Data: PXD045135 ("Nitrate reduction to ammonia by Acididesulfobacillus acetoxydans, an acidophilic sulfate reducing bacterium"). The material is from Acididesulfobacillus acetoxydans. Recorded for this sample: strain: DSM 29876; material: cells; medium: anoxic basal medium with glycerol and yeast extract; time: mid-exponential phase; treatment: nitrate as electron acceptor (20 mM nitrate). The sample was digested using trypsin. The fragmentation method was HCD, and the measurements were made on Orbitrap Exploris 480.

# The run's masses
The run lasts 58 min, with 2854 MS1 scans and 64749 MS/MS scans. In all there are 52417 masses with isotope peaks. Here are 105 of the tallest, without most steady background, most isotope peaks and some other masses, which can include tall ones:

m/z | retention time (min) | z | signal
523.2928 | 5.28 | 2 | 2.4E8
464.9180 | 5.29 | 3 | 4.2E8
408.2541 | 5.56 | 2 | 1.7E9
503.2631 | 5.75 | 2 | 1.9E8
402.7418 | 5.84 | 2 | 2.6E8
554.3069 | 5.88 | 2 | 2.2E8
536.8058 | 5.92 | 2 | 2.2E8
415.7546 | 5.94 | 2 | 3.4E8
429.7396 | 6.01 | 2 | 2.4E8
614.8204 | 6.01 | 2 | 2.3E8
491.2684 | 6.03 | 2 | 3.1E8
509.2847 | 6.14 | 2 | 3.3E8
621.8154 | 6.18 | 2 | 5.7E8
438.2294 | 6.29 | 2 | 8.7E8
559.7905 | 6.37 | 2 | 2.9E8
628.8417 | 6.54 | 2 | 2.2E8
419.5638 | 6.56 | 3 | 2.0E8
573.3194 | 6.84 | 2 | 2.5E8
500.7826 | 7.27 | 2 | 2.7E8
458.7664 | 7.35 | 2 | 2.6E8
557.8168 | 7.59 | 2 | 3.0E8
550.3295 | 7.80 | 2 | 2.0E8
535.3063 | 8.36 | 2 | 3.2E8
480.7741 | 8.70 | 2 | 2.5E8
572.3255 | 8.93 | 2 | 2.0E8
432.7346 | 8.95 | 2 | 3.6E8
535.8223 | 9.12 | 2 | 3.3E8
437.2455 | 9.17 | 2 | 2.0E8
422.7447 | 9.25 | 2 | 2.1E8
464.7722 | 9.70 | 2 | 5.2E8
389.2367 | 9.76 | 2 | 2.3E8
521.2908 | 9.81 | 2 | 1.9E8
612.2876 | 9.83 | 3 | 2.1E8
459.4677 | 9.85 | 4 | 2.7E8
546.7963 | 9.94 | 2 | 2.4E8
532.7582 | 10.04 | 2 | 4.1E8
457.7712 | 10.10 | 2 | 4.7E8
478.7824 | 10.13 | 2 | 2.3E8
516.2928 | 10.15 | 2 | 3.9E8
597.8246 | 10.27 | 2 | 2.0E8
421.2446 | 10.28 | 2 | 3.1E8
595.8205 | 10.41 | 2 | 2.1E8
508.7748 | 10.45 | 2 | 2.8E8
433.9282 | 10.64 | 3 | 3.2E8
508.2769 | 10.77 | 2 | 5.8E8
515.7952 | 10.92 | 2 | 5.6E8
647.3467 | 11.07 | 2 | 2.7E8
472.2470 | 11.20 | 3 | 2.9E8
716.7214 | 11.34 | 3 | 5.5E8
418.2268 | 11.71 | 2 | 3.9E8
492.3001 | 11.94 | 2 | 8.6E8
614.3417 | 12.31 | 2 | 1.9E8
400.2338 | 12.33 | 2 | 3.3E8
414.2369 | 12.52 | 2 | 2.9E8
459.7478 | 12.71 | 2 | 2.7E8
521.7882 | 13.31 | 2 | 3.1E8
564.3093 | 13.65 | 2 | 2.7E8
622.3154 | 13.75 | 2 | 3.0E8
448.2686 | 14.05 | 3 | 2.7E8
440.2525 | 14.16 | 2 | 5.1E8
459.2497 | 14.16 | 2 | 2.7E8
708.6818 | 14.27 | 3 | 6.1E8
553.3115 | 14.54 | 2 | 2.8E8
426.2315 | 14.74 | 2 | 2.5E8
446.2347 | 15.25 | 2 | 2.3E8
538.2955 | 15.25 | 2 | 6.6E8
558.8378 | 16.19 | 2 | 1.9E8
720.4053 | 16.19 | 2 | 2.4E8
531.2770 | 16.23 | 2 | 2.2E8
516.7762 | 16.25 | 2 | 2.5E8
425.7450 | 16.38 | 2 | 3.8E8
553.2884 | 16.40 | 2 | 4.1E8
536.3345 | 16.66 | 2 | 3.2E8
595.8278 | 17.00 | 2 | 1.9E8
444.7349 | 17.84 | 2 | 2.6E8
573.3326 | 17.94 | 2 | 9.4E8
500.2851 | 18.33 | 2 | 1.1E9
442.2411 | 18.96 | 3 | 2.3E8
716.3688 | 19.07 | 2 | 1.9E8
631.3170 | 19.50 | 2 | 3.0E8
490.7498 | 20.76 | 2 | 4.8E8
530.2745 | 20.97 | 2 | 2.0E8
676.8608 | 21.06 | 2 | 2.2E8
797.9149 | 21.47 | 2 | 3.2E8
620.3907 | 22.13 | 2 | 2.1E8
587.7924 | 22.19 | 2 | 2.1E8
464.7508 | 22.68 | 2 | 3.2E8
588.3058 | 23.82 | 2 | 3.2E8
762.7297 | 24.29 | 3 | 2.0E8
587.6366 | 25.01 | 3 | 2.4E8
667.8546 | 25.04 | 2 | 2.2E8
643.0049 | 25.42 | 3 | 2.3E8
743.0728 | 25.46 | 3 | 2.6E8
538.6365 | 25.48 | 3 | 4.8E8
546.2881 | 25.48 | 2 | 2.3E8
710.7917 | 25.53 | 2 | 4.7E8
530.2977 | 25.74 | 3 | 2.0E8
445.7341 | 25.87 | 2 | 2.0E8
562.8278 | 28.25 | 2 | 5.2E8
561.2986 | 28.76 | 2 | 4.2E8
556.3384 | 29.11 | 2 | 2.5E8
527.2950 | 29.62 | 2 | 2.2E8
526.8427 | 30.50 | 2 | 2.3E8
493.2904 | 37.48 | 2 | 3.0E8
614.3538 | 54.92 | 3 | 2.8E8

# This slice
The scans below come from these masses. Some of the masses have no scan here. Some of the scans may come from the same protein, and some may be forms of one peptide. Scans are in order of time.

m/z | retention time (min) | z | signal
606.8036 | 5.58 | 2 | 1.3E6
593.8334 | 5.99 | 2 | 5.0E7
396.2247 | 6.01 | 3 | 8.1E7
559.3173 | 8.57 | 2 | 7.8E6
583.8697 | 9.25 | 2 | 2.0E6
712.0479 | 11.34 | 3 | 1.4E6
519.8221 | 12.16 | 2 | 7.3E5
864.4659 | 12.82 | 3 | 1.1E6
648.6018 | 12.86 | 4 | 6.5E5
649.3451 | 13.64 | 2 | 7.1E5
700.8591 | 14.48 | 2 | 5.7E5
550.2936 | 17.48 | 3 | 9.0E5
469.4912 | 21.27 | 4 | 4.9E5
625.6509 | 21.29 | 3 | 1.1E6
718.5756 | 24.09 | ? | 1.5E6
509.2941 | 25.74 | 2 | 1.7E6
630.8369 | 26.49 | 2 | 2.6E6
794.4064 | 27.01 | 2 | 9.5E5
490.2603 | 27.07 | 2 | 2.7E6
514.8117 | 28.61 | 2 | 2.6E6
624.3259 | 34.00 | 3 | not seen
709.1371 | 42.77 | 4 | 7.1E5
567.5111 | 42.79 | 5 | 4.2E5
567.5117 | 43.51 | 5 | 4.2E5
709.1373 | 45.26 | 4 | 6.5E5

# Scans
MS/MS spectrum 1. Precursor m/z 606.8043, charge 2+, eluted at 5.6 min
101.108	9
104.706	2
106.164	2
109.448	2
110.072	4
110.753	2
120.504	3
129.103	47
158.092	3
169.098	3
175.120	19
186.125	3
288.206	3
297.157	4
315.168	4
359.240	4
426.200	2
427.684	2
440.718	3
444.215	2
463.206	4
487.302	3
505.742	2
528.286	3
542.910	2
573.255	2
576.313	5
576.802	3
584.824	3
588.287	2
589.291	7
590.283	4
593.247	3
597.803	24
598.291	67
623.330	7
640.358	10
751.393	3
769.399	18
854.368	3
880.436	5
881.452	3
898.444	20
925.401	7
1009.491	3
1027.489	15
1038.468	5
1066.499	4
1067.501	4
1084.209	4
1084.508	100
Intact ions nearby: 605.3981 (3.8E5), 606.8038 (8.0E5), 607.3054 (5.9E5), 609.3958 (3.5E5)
Fragment matches: 175.120 y1 +R | 288.206 y2 +L | 359.240 y3 +A | 487.302 y4 +Q | 640.358 y5 +H[Oxidation] | 769.399 y6 +E | 898.444 y7 +E | 1027.489 y8 +E | 1084.508 y9 +G | 186.125 b2 +KG | 315.168 b3 +E | 444.215 b4 +E | 573.255 b5 +E | 854.368 b7 +H[Oxidation]Q | 427.684 b7++ | 925.401 b8 +A | 463.206 b8++ | 158.092 y1-NH3 | 623.330 y5-NH3 | 751.393 y6-H2O | 880.436 y7-H2O | 440.718 y7-H2O++ | 1066.499 y9-H2O | 169.098 b2-NH3 | 297.157 b3-H2O | 426.200 b4-H2O | 101.108 a1 | 597.803 prec-H2O++ | 598.291 prec-NH3++ | 110.072 H immonium | 1067.501 y9-H2O M+1
Peptide: KGEEEH[Oxidation]QALR
How sure: 90%

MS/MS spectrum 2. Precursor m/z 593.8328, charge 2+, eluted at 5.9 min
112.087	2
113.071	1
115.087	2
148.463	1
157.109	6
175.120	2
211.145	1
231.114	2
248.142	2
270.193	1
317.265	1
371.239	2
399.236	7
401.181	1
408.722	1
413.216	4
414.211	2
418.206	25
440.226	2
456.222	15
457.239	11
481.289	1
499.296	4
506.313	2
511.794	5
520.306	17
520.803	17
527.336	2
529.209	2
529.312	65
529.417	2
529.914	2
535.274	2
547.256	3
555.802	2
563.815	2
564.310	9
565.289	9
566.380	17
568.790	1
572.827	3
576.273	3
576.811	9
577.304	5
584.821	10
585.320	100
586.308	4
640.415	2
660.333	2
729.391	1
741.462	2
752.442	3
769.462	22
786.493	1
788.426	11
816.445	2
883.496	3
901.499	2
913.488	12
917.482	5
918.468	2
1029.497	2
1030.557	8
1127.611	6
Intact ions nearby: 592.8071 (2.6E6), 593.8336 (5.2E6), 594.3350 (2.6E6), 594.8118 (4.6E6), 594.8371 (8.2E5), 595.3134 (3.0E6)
Fragment matches: 418.206 y3 +NRE | 547.256 y4 +E | 660.333 y5 +L | 788.426 y6 +K | 917.482 y7 +E | 1030.557 y8 +L | 270.193 b2 +RL | 399.236 b3 +E | 527.336 b4 +K | 640.415 b5 +L | 769.462 b6 +E | 883.496 b7 +N | 520.306 b8++ +R | 401.181 y3-NH3 | 752.442 b6-NH3 | 511.794 b8-NH3++ | 371.239 a3 | 741.462 a6 | 584.821 prec-H2O++ | 585.320 prec-NH3++ | 112.087 R-NH3 immonium | 520.803 b8++ M+1
Peptide: RLEKLENRE
How sure: 99%

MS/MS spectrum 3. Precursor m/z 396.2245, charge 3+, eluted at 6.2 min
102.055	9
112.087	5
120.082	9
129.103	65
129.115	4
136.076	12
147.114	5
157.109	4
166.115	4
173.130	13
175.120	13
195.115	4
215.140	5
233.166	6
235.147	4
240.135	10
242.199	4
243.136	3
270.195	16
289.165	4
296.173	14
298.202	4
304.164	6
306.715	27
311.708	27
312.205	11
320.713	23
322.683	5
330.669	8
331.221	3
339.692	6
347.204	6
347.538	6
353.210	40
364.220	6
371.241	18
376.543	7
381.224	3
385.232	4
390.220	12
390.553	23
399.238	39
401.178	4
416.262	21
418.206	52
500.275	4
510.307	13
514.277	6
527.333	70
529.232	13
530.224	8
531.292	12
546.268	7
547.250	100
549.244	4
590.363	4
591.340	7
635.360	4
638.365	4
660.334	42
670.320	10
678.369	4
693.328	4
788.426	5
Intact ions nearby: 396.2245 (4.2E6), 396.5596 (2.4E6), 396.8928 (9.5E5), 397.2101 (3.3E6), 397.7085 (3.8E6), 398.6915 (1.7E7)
The same neutral mass as scan 2, in a different charge state and at about the same time. Shared peaks include that scan's b2, b3, b4, y3, y4, y5 and y6.
Fragment matches: 304.164 y2 +RE | 418.206 y3 +N | 547.250 y4 +E | 660.334 y5 +L | 330.669 y5++ | 788.426 y6 +K | 270.195 b2 +RL | 399.238 b3 +E | 527.333 b4 +K | 320.713 b5++ +L | 385.232 b6++ +E | 401.178 y3-NH3 | 529.232 y4-H2O | 530.224 y4-NH3 | 381.224 b3-H2O | 510.307 b4-NH3 | 311.708 b5-H2O++ | 129.115 a1 | 242.199 a2 | 371.241 a3 | 390.220 prec-H2O+++ | 390.553 prec-NH3+++ | 215.140 LE-CO internal | 243.136 LE internal | 500.275 EKLE internal | 102.055 E immonium | 112.087 R-NH3 immonium
Peptide: RLEKLENRE
How sure: 99%

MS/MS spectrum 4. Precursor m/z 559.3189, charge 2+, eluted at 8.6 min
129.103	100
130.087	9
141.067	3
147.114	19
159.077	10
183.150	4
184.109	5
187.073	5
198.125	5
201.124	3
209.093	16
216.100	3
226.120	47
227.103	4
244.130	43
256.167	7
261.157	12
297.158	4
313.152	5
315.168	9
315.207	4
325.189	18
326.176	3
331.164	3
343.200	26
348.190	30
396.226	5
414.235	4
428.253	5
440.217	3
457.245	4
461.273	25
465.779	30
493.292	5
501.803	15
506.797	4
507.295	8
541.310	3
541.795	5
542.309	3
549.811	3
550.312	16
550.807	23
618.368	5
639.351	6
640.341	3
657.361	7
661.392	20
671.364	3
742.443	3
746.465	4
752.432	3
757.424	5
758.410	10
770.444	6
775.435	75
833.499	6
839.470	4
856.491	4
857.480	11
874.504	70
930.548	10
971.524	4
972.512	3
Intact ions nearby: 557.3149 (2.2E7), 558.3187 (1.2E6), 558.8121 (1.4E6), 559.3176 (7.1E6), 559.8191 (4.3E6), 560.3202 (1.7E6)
Fragment matches: 147.114 y1 +K | 261.157 y2 +N | 348.190 y3 +S | 461.273 y4 +L | 661.392 y6 +TV | 775.435 y7 +N | 874.504 y8 +V | 501.803 y9++ +K | 244.130 b2 +DK | 343.200 b3 +V | 457.245 b4 +N | 657.361 b6 +TV | 770.444 b7 +L | 857.480 b8 +S | 971.524 b9 +N | 129.103 y1-H2O | 130.087 y1-NH3 | 331.164 y3-NH3 | 757.424 y7-H2O | 758.410 y7-NH3 | 856.491 y8-H2O | 493.292 y9-NH3++ | 226.120 b2-H2O | 227.103 b2-NH3 | 325.189 b3-H2O | 326.176 b3-NH3 | 440.217 b4-NH3 | 639.351 b6-H2O | 752.432 b7-H2O | 839.470 b8-H2O | 315.207 a3 | 550.312 prec-H2O++ | 550.807 prec-NH3++ | 201.124 TV internal | 216.100 NT internal | 297.158 VNT-H2O internal | 315.168 VNT internal | 414.235 VNTV internal | 428.253 NTVL internal
Peptide: DKVNTVLSNK
How sure: 99%
Likely also present: GEPSKAGVMLK/2 at m/z 558.81, with 187.073 b2 | 618.368 y6 | 746.465 y7 | 833.499 y8 | 930.548 y9

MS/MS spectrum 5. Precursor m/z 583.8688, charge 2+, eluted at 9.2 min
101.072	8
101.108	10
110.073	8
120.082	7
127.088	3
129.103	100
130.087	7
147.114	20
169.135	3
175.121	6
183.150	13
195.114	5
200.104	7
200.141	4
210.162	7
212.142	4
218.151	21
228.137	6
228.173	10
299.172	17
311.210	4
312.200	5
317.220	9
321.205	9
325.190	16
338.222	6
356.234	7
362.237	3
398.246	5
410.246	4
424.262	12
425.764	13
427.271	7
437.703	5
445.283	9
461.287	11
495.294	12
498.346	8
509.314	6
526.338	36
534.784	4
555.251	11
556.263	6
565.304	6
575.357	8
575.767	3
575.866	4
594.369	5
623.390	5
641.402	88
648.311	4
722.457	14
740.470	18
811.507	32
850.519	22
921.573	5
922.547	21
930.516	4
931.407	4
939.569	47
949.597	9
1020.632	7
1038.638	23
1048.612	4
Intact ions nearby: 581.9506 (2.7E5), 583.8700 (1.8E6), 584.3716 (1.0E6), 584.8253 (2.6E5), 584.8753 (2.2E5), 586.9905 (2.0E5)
Fragment matches: 147.114 y1 +K | 218.151 y2 +A | 317.220 y3 +V | 445.283 y4 +Q | 641.402 y6 +PV | 321.205 y6++ | 740.470 y7 +V | 811.507 y8 +A | 939.569 y9 +Q | 1038.638 y10 +V | 228.173 b2 +KV | 356.234 b3 +Q | 427.271 b4 +A | 526.338 b5 +V | 623.390 b6 +P | 312.200 b6++ | 722.457 b7 +V | 850.519 b8 +Q | 425.764 b8++ | 949.597 b9 +V | 1020.632 b10 +A | 129.103 y1-H2O | 130.087 y1-NH3 | 200.141 y2-H2O | 922.547 y9-NH3 | 210.162 b2-H2O | 338.222 b3-H2O | 410.246 b4-NH3 | 509.314 b5-NH3 | 101.108 a1 | 498.346 a5 | 575.357 prec-NH3++ | 200.104 QA internal | 228.137 VQ internal | 299.172 VQA internal | 325.190 PVQ internal | 398.246 VQAV internal | 495.294 PVQVA internal | 101.072 Q immonium
Peptide: KVQAVPVQVAK
How sure: 99%

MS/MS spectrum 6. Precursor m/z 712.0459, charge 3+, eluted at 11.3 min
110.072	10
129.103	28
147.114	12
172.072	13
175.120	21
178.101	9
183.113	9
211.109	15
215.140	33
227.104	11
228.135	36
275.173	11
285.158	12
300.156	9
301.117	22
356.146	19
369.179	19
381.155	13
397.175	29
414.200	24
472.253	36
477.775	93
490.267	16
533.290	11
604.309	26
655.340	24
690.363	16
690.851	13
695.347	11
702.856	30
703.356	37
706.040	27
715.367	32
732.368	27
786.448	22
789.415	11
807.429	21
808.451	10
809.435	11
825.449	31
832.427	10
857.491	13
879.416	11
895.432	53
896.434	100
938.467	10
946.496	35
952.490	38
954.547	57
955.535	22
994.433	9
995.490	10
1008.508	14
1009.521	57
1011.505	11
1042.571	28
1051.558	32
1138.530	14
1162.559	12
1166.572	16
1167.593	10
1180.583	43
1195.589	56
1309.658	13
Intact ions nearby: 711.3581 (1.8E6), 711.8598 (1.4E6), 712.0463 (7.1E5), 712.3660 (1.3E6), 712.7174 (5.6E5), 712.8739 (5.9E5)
Fragment matches: 147.114 y1 +K | 786.448 y7 | 857.491 y8 +A | 954.547 y9 +P | 477.775 y9++ | 1309.658 y12 +PEE | 655.340 y12++ | 946.496 y17++ | 825.449 b7 | 1051.558 b9 +PE | 1180.583 b10 +E | 129.103 y1-H2O | 533.290 y10-H2O++ | 1195.589 y11-NH3 | 807.429 b7-H2O | 1162.559 b10-H2O | 215.140 a2 | 706.040 prec-H2O+++ | 356.146 PEE internal | 369.179 EPAA internal
Peptide: EITERPVPEEPAAERPVSK
How sure: 90%

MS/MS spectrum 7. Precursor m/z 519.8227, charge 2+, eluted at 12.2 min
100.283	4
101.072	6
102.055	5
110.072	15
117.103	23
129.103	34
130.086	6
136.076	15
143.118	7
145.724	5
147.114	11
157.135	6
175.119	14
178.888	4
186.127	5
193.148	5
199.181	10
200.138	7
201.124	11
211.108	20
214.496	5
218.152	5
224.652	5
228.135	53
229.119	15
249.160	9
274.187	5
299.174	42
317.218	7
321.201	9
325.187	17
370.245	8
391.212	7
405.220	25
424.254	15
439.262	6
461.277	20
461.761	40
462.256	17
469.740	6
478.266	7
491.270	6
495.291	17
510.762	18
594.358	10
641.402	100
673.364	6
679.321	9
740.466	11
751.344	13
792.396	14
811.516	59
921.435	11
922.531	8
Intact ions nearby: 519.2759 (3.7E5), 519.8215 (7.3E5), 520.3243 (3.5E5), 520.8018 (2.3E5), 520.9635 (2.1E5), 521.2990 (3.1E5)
Against scan 5, this peptide measures about 128.09 Da lighter. The peaks in common include that scan's y1, y2, y3, y6, y6++, y7 and y8. Moved by the same mass: scan 5's b3 to 228.135 (b2 here), b4 to 299.174 (b3 here), b6 to 495.291 (b5 here), b7 to 594.358 (b6 here).
Fragment matches: 147.114 y1 +K | 218.152 y2 +A | 317.218 y3 +V | 641.402 y6 +PVQ | 321.201 y6++ | 740.466 y7 +V | 811.516 y8 +A | 228.135 b2 +VQ | 299.174 b3 +A | 495.291 b5 +VP | 594.358 b6 +V | 129.103 y1-H2O | 130.086 y1-NH3 | 201.124 y2-NH3 | 922.531 y9-NH3 | 211.108 b2-NH3 | 478.266 b5-NH3 | 200.138 a2 | 325.187 PVQ internal | 424.254 VPVQ internal | 101.072 Q immonium
Peptide: VQAVPVQVAK
How sure: 99%

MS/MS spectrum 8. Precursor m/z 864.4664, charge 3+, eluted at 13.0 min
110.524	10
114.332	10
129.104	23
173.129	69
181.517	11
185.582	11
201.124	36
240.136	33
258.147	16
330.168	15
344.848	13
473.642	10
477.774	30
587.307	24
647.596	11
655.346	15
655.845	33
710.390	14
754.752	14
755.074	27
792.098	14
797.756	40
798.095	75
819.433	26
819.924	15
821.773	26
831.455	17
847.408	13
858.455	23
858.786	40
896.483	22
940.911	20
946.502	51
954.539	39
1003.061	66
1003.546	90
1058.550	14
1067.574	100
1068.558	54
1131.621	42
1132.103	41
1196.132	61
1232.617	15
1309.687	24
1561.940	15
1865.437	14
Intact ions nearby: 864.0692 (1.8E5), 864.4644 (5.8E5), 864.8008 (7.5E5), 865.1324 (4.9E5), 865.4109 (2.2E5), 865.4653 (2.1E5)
Compared with scan 6, the neutral mass is about 457.26 Da heavier. The peaks in common include that scan's y9, y9++, y12++ and y17++.
Fragment matches: 954.539 y9 | 477.774 y9++ | 1309.687 y12 +PEE | 655.346 y12++ | 831.455 y15++ +RPV | 946.502 y17++ +TE | 1003.061 y18++ +I | 1067.574 y19++ +E | 1131.621 y20++ +K | 1196.132 y21++ +E | 797.756 y21+++ | 201.124 b2 +TV | 330.168 b3 +E | 587.307 b5 +KE | 819.433 b14++ | 129.104 y1-H2O | 1058.550 y19-H2O++ | 1068.558 b9-H2O | 173.129 a2 | 858.455 prec-H2O+++ | 858.786 prec-NH3+++ | 240.136 PAA internal | 258.147 EK internal | 798.095 y21+++ M+1
Peptide: TVEKEITERPVPEEPAAERPVSK
How sure: 90%

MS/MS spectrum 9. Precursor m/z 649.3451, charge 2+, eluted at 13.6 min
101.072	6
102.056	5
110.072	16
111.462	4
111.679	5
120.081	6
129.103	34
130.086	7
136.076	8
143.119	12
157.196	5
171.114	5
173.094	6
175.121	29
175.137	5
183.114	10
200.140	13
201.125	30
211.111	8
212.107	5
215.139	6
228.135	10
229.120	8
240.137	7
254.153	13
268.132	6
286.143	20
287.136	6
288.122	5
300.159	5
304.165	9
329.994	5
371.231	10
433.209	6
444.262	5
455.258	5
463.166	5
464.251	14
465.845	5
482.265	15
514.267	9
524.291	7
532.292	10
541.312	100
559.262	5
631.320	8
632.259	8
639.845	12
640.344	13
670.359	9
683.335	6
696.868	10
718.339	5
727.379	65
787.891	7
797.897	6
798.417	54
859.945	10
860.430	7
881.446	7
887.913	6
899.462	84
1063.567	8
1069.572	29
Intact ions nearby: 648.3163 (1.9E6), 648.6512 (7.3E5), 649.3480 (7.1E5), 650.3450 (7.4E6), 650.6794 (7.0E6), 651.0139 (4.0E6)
Fragment matches: 175.121 y1 +R | 444.262 y4 +PAT | 541.312 y5 +P | 670.359 y6 +E | 727.379 y7 +G | 798.417 y8 +A | 899.462 y9 +T | 1069.572 y11 +GL | 229.120 b2 +EV | 286.143 b3 +G | 524.291 y5-NH3 | 881.446 y9-H2O | 211.111 b2-H2O | 268.132 b3-H2O | 482.265 b5-H2O | 102.056 a1 | 201.125 a2 | 640.344 prec-H2O++ | 143.119 GL-CO internal | 171.114 GL internal | 173.094 TA internal | 215.139 LT internal | 371.231 VGLT internal
Peptide: EVGLTAGEPPATR
How sure: 99%

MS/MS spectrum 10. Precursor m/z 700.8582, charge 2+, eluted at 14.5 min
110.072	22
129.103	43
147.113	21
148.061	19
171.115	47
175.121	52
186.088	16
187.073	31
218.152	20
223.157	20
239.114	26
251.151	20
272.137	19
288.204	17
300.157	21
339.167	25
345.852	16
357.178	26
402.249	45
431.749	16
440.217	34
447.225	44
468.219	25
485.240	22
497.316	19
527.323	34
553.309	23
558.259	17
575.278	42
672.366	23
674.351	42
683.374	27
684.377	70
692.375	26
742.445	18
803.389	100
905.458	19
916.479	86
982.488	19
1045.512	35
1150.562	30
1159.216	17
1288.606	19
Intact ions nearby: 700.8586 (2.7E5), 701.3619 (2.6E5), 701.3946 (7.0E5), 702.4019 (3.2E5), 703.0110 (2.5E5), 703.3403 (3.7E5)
Fragment matches: 147.113 y1 +K | 218.152 y2 +A | 447.225 y5 +GGD | 575.278 y6 +Q | 674.351 y7 +V | 803.389 y8 +E | 916.479 y9 +I | 1045.512 y10 +E | 171.115 b2 +LG | 485.240 b5 +ANE | 129.103 y1-H2O | 558.259 y6-NH3 | 339.167 b4-NH3 | 468.219 b5-NH3 | 357.178 NEI internal
Peptide: LGANEIEVQGGDAK
How sure: 99%

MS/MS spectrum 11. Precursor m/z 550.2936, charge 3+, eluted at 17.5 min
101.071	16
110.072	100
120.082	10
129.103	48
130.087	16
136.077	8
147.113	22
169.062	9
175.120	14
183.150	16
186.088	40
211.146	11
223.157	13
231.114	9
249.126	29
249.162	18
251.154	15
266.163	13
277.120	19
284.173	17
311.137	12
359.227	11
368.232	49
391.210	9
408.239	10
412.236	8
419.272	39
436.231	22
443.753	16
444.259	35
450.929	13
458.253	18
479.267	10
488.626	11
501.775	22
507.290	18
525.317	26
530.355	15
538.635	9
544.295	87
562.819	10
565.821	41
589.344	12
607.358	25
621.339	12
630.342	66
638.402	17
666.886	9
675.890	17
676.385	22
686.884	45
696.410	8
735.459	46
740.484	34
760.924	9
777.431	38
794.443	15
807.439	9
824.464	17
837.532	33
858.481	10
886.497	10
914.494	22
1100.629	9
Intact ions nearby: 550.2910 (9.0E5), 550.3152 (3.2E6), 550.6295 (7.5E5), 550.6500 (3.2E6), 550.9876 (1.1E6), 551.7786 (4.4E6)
Fragment matches: 175.120 y1 +R | 444.259 y8++ | 501.775 y9++ +D | 565.821 y10++ +K | 630.342 y11++ +E | 686.884 y12++ +I | 277.120 b2 +EF | 621.339 y11-H2O++ | 249.126 a2 | 544.295 prec-H2O+++ | 120.082 F immonium
Peptide: EFIEKDLGSEGLRR
How sure: 90%
Likely also present: ANLHILDHPLIQHK/3 at m/z 550.31, with 147.113 y1 | 186.088 b2 | 284.173 y2 | 412.236 y3 | 436.231 b4 | 525.317 y4 | 638.402 y5 | 735.459 y6 | 777.431 b7 | 914.494 b8 | 1100.629 y9

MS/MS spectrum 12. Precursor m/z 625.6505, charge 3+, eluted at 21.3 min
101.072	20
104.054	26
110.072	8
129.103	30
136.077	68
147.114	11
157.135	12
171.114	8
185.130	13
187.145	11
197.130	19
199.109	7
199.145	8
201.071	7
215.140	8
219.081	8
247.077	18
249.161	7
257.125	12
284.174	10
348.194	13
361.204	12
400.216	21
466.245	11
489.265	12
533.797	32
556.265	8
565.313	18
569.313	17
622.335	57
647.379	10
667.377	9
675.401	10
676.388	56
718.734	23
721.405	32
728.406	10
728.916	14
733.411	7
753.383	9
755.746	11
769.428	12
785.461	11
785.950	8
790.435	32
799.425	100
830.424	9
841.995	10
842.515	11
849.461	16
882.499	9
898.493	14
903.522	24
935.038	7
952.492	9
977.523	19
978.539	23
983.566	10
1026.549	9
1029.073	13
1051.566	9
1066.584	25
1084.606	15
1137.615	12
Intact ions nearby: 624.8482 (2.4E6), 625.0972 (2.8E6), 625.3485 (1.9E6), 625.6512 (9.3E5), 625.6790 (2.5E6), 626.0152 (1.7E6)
Fragment matches: 147.114 y1 +K | 284.174 y2 +H | 769.428 y6 | 983.566 y8 +TI | 1084.606 y9 +T | 676.388 y12++ +PGL | 733.411 y13++ +N | 247.077 b2 +MD | 129.103 y1-H2O | 533.797 y9-H2O++ | 667.377 y12-H2O++ | 219.081 a2 | 104.054 M immonium | 110.072 H immonium | 136.077 Y immonium
Peptide: MDYNPGLTTIDEKIHK
How sure: 99%

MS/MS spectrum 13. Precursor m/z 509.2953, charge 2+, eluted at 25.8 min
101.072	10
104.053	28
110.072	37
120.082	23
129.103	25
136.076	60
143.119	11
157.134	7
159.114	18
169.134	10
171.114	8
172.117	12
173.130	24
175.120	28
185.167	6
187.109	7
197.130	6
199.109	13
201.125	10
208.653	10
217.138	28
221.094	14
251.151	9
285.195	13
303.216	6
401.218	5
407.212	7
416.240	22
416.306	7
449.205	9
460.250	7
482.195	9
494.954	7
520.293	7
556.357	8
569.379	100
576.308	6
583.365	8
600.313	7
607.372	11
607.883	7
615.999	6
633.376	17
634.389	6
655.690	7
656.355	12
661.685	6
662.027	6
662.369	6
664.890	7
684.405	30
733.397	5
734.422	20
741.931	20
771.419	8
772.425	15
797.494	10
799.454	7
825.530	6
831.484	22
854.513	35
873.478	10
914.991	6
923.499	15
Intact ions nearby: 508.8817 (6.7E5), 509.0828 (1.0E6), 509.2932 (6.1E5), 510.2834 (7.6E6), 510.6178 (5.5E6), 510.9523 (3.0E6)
Fragment matches: 175.120 y1 +R | 569.379 y5 | 285.195 y5++ | 684.405 y6 +D | 797.494 y7 +I | 854.513 y8 +G | 221.094 b2 +YG | 449.205 b4 +ID | 136.076 Y immonium
Peptide: YGIDPALIR
How sure: 98%

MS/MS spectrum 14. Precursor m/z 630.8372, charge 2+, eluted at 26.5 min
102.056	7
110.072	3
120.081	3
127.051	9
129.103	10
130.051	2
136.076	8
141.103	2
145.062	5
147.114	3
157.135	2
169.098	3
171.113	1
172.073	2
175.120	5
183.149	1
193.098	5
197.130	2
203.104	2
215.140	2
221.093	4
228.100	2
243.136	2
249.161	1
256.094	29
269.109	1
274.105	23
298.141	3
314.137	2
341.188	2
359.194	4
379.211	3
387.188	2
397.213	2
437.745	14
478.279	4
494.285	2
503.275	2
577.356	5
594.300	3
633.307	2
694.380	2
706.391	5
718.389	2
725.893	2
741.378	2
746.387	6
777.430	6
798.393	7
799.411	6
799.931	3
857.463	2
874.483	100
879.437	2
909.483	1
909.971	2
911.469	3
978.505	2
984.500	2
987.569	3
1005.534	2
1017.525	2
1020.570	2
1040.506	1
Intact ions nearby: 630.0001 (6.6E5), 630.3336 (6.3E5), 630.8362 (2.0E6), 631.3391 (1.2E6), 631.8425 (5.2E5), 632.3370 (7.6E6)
Fragment matches: 175.120 y1 +R | 379.211 y3 +GF | 478.279 y4 +V | 706.391 y6 +EV | 777.430 y7 +A | 874.483 y8 +P | 437.745 y8++ | 987.569 y9 +I | 494.285 y9++ | 145.062 b2 +GS | 274.105 b3 +E | 387.188 b4 +I | 857.463 y8-NH3 | 127.051 b2-H2O | 256.094 b3-H2O | 359.194 a4 | 141.103 PA-CO internal | 169.098 PA internal | 215.140 EI-CO internal | 243.136 EI internal | 298.141 PAE internal | 397.213 PAEV internal | 102.056 E immonium | 120.081 F immonium
Peptide: GSEIPAEVVGFR
How sure: 99%

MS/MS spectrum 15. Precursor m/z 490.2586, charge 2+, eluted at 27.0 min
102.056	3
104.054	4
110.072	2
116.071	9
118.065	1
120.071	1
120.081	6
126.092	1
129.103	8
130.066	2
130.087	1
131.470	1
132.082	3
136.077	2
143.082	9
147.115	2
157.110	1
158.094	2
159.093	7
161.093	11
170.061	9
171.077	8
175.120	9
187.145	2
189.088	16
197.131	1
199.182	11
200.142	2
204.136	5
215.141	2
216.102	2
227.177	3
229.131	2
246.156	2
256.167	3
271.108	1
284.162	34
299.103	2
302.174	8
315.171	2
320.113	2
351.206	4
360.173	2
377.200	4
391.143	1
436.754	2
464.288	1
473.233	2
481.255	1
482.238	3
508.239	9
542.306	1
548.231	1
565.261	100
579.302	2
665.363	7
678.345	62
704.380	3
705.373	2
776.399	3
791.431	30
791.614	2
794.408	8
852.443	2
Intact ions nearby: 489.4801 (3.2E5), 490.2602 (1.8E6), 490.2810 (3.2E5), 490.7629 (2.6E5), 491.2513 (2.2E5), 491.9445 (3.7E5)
Fragment matches: 175.120 y1 +R | 246.156 y2 +A | 377.200 y3 +M | 508.239 y4 +M | 565.261 y5 +G | 678.345 y6 +L | 791.431 y7 +L | 189.088 b2 +ST | 302.174 b3 +L | 157.110 y1-H2O | 158.094 y1-NH3 | 229.131 y2-NH3 | 360.173 y3-NH3 | 548.231 y5-NH3 | 171.077 b2-H2O | 284.162 b3-H2O | 161.093 a2 | 481.255 prec-H2O++ | 187.145 TL-CO internal | 197.131 TL-H2O internal | 199.182 LL-CO internal | 215.141 TL internal | 227.177 LL internal | 320.113 GMM internal | 104.054 M immonium
Peptide: STLLGMMAR
How sure: 99%

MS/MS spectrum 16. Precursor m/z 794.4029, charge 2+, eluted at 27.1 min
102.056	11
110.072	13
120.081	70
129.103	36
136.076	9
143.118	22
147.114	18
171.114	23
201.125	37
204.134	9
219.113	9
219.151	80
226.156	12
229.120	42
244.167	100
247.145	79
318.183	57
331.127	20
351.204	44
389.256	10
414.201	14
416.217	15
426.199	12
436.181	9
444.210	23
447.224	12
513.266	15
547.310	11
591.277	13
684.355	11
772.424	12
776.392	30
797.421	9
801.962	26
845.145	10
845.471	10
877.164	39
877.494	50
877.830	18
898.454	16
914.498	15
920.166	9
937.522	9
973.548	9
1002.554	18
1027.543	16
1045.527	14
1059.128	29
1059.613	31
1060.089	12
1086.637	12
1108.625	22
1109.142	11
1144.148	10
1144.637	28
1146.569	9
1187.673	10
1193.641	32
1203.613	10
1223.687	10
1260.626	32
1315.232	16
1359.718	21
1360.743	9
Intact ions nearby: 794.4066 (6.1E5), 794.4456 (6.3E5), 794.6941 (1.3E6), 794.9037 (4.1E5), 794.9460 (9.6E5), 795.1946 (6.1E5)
Fragment matches: 147.114 y1 +K | 547.310 y5 | 797.421 y7 +SY | 898.454 y8 +T | 1045.527 y9 +F | 1146.569 y10 +T | 1203.613 y11 +G | 1260.626 y12 +G | 229.120 b2 +EV | 129.103 y1-H2O | 102.056 a1 | 201.125 a2 | 120.081 F immonium | 136.076 Y immonium
Peptide: EVVGGTFTSYALDTK
How sure: 99%

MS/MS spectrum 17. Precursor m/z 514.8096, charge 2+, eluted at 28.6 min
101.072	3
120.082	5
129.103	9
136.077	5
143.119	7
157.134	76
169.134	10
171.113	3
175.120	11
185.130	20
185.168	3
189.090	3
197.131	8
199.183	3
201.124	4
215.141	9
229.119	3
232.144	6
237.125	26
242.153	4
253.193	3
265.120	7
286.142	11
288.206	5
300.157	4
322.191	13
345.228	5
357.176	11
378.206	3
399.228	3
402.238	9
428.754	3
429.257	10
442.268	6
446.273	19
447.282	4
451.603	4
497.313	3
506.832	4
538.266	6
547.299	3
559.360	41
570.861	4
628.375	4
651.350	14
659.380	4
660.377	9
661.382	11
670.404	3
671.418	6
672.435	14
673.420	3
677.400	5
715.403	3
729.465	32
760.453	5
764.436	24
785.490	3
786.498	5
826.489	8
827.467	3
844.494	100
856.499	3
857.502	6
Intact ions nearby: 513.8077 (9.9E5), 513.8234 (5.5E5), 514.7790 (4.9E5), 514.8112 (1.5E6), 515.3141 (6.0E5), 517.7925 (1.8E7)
Fragment matches: 175.120 y1 +R | 232.144 y2 +G | 345.228 y3 +I | 446.273 y4 +T | 559.360 y5 +L | 672.435 y6 +L | 729.465 y7 +G | 844.494 y8 +D | 185.130 b2 +AI | 300.157 b3 +D | 357.176 b4 +G | 826.489 y8-H2O | 827.467 y8-NH3 | 157.134 a2 | 143.119 GL-CO internal | 171.113 GL internal | 197.131 LT-H2O internal | 201.124 ID-CO internal | 215.141 LT internal | 229.119 ID internal | 286.142 IDG internal | 399.228 IDGL internal
Peptide: AIDGLLTIGR
How sure: 99%
Likely also present: TYLLTDFR/2 at m/z 514.78, with 265.120 b2 | 322.191 y2 | 378.206 b3 | 538.266 y4 | 651.350 y5 | 764.436 y6

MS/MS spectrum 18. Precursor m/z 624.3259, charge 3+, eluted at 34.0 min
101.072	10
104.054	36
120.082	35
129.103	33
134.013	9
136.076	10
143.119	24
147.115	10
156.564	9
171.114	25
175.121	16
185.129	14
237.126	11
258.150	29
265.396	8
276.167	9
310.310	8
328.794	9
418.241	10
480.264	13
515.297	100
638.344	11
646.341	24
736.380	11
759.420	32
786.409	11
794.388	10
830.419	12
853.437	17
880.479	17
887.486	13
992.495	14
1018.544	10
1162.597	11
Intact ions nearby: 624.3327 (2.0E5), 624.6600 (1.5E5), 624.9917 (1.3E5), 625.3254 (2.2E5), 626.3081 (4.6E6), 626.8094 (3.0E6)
Fragment matches: 175.121 y1 +R | 418.241 y4 +ATA | 515.297 y5 +P | 258.150 y5++ | 646.341 y6 +M | 759.420 y7 +L | 887.486 y8 +Q | 171.114 b2 +AV | 853.437 b10 | 143.119 a2 | 101.072 Q immonium | 104.054 M immonium
Peptide: AVSPAGAEGLMQLMPATAR
How sure: 90%

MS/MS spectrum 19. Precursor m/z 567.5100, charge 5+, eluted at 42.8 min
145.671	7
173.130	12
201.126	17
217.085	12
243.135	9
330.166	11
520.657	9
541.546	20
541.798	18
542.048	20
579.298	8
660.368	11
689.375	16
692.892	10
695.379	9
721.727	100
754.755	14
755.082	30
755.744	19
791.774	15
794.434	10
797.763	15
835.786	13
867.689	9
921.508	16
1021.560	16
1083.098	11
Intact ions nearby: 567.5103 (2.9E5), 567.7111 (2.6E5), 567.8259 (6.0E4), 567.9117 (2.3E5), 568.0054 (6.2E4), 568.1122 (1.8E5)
Fragment matches: 692.892 y11++ | 921.508 y15++ | 660.368 y16+++ +H | 689.375 y17+++ +S | 721.727 y18+++ +P | 754.755 y19+++ +V | 797.763 y20+++ +E | 201.126 b2 +LS | 330.166 b3 +E | 173.130 a2 | 217.085 SE internal | 243.135 EL internal | 755.082 y19+++ M+1
Peptide: LSELEVPSHETVKNLENRVEELIR
How sure: 90%

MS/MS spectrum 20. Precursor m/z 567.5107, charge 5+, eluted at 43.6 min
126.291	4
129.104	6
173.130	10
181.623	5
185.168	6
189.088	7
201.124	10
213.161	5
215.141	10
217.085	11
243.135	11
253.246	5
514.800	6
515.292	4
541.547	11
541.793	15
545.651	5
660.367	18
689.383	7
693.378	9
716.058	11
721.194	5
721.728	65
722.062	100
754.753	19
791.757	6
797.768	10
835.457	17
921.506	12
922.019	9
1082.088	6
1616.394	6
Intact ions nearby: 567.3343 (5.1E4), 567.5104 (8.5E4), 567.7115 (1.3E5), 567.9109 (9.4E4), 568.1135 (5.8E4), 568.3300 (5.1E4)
Same precursor as scan 19. Recurring here: scan 19's b2, y15++, y16+++, y17+++, y18+++, y19+++ and y20+++.
Fragment matches: 514.800 y8++ | 921.506 y15++ | 660.367 y16+++ +H | 689.383 y17+++ +S | 1082.088 y18++ +P | 721.728 y18+++ | 754.753 y19+++ +V | 797.768 y20+++ +E | 835.457 y21+++ +L | 201.124 b2 +LS | 173.130 a2 | 189.088 SE-CO internal | 215.141 EL-CO internal | 217.085 SE internal | 243.135 EL internal | 722.062 y18+++ M+1
Peptide: LSELEVPSHETVKNLENRVEELIR
How sure: 90%

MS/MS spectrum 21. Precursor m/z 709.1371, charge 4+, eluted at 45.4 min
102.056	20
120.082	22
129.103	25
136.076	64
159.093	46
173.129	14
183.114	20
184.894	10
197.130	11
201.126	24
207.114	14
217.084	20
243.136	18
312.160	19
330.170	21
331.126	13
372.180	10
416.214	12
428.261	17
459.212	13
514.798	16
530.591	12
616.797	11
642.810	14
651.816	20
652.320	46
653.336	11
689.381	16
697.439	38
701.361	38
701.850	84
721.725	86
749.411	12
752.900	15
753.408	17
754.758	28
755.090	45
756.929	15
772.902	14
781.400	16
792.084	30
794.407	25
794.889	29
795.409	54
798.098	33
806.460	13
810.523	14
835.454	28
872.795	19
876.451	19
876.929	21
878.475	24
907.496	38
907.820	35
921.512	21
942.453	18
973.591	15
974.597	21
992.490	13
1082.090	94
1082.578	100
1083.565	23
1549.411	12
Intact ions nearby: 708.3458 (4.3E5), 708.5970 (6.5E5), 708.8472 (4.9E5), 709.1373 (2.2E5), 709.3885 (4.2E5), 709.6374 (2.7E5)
The same neutral mass as scan 20, in a different charge state, but 2 min later. Shared peaks include that scan's b2, y8++, y15++, y17+++, y18++, y18+++, y19+++ and y21+++.
Fragment matches: 514.798 y8++ | 756.929 y12++ | 806.460 y13++ +V | 921.512 y15++ +ET | 689.381 y17+++ +SH | 1082.090 y18++ +P | 721.725 y18+++ | 754.758 y19+++ +V | 835.454 y21+++ +LE | 878.475 y22+++ +E | 907.496 y23+++ +S | 201.126 b2 +LS | 330.170 b3 +E | 992.490 b9 | 183.114 b2-H2O | 312.160 b3-H2O | 652.320 b12-H2O++ | 173.129 a2 | 372.180 ELE internal | 459.212 SELE internal | 102.056 E immonium | 755.090 y19+++ M+1
Peptide: LSELEVPSHETVKNLENRVEELIR
How sure: 90%

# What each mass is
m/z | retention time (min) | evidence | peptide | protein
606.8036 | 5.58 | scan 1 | KGEEEH[Oxidation]QALR | Polyhydroxyalkanoate synthesis regulator (A0A8S0WEJ7)
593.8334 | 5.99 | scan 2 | RLEKLENRE | Polyhydroxyalkanoate synthesis regulator (A0A8S0WEJ7)
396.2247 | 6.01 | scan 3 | RLEKLENRE | Polyhydroxyalkanoate synthesis regulator (A0A8S0WEJ7)
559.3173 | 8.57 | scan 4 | DKVNTVLSNK | Flagellar protein FliL (A0A8S0WHW7)
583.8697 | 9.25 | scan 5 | KVQAVPVQVAK | RCC1 domain-containing protein, alpha-tubulin suppressor (A0A8S0W970)
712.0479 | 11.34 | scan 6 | EITERPVPEEPAAERPVSK | RCC1 domain-containing protein, alpha-tubulin suppressor (A0A8S0W970)
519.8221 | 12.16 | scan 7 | VQAVPVQVAK | RCC1 domain-containing protein, alpha-tubulin suppressor (A0A8S0W970)
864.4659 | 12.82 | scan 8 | TVEKEITERPVPEEPAAERPVSK | RCC1 domain-containing protein, alpha-tubulin suppressor (A0A8S0W970)
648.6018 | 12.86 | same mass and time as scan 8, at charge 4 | TVEKEITERPVPEEPAAERPVSK | RCC1 domain-containing protein, alpha-tubulin suppressor (A0A8S0W970)
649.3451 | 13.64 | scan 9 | EVGLTAGEPPATR | Flagellum-specific ATP synthase (A0A8S0Y4I3)
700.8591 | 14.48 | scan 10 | LGANEIEVQGGDAK | N-acetylglucosamine-6-phosphate deacetylase (A0A8S0WX56)
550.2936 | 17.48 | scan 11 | EFIEKDLGSEGLRR | Flagellum-specific ATP synthase (A0A8S0Y4I3)
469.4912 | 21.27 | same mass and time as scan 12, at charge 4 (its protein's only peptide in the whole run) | MDYNPGLTTIDEKIHK | MTH1187/YkoF-like (A0A8S0W3K0) (rests on one peptide)
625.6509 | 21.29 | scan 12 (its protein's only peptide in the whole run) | MDYNPGLTTIDEKIHK | MTH1187/YkoF-like (A0A8S0W3K0) (rests on one peptide)
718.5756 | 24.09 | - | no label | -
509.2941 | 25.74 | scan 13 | YGIDPALIR | Lytic transglycosylase catalytic (A0A8S0X709)
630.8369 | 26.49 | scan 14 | GSEIPAEVVGFR | Flagellum-specific ATP synthase (A0A8S0Y4I3)
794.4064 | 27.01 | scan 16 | EVVGGTFTSYALDTK | RCC1 domain-containing protein, alpha-tubulin suppressor (A0A8S0W970)
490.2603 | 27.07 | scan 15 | STLLGMMAR | Flagellum-specific ATP synthase (A0A8S0Y4I3)
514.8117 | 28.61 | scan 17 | AIDGLLTIGR | Flagellum-specific ATP synthase (A0A8S0Y4I3)
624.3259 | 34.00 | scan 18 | AVSPAGAEGLMQLMPATAR | Lytic transglycosylase catalytic (A0A8S0X709)
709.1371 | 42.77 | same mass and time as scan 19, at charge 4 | LSELEVPSHETVKNLENRVEELIR | Polyhydroxyalkanoate synthesis regulator (A0A8S0WEJ7)
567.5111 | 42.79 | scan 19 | LSELEVPSHETVKNLENRVEELIR | Polyhydroxyalkanoate synthesis regulator (A0A8S0WEJ7)
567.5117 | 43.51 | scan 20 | LSELEVPSHETVKNLENRVEELIR | Polyhydroxyalkanoate synthesis regulator (A0A8S0WEJ7)
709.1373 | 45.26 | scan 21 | LSELEVPSHETVKNLENRVEELIR | Polyhydroxyalkanoate synthesis regulator (A0A8S0WEJ7)

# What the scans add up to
- Scans 1, 2, 3, 19, 20 and 21: 3 peptides of Polyhydroxyalkanoate synthesis regulator (DEACI_0844, A0A8S0WEJ7). These scans cover residues 51-60 and 75-107 of its 107 residues.
- Scans 5, 6, 7, 8 and 16: 5 peptides of RCC1 domain-containing protein, alpha-tubulin suppressor (DEACI_2872, A0A8S0W970). These scans cover residues 27-49, 192-202 and 436-450 of its 547 residues.
- Scans 9, 11, 14, 15 and 17: 5 peptides of Flagellum-specific ATP synthase (DEACI_0267, A0A8S0Y4I3). These scans cover residues 39-50, 134-143, 158-166, 187-200 and 252-264 of its 425 residues.
- Scans 13 and 18: 2 peptides of Lytic transglycosylase catalytic (DEACI_0242, A0A8S0X709). These scans cover residues 103-111 and 124-142 of its 218 residues.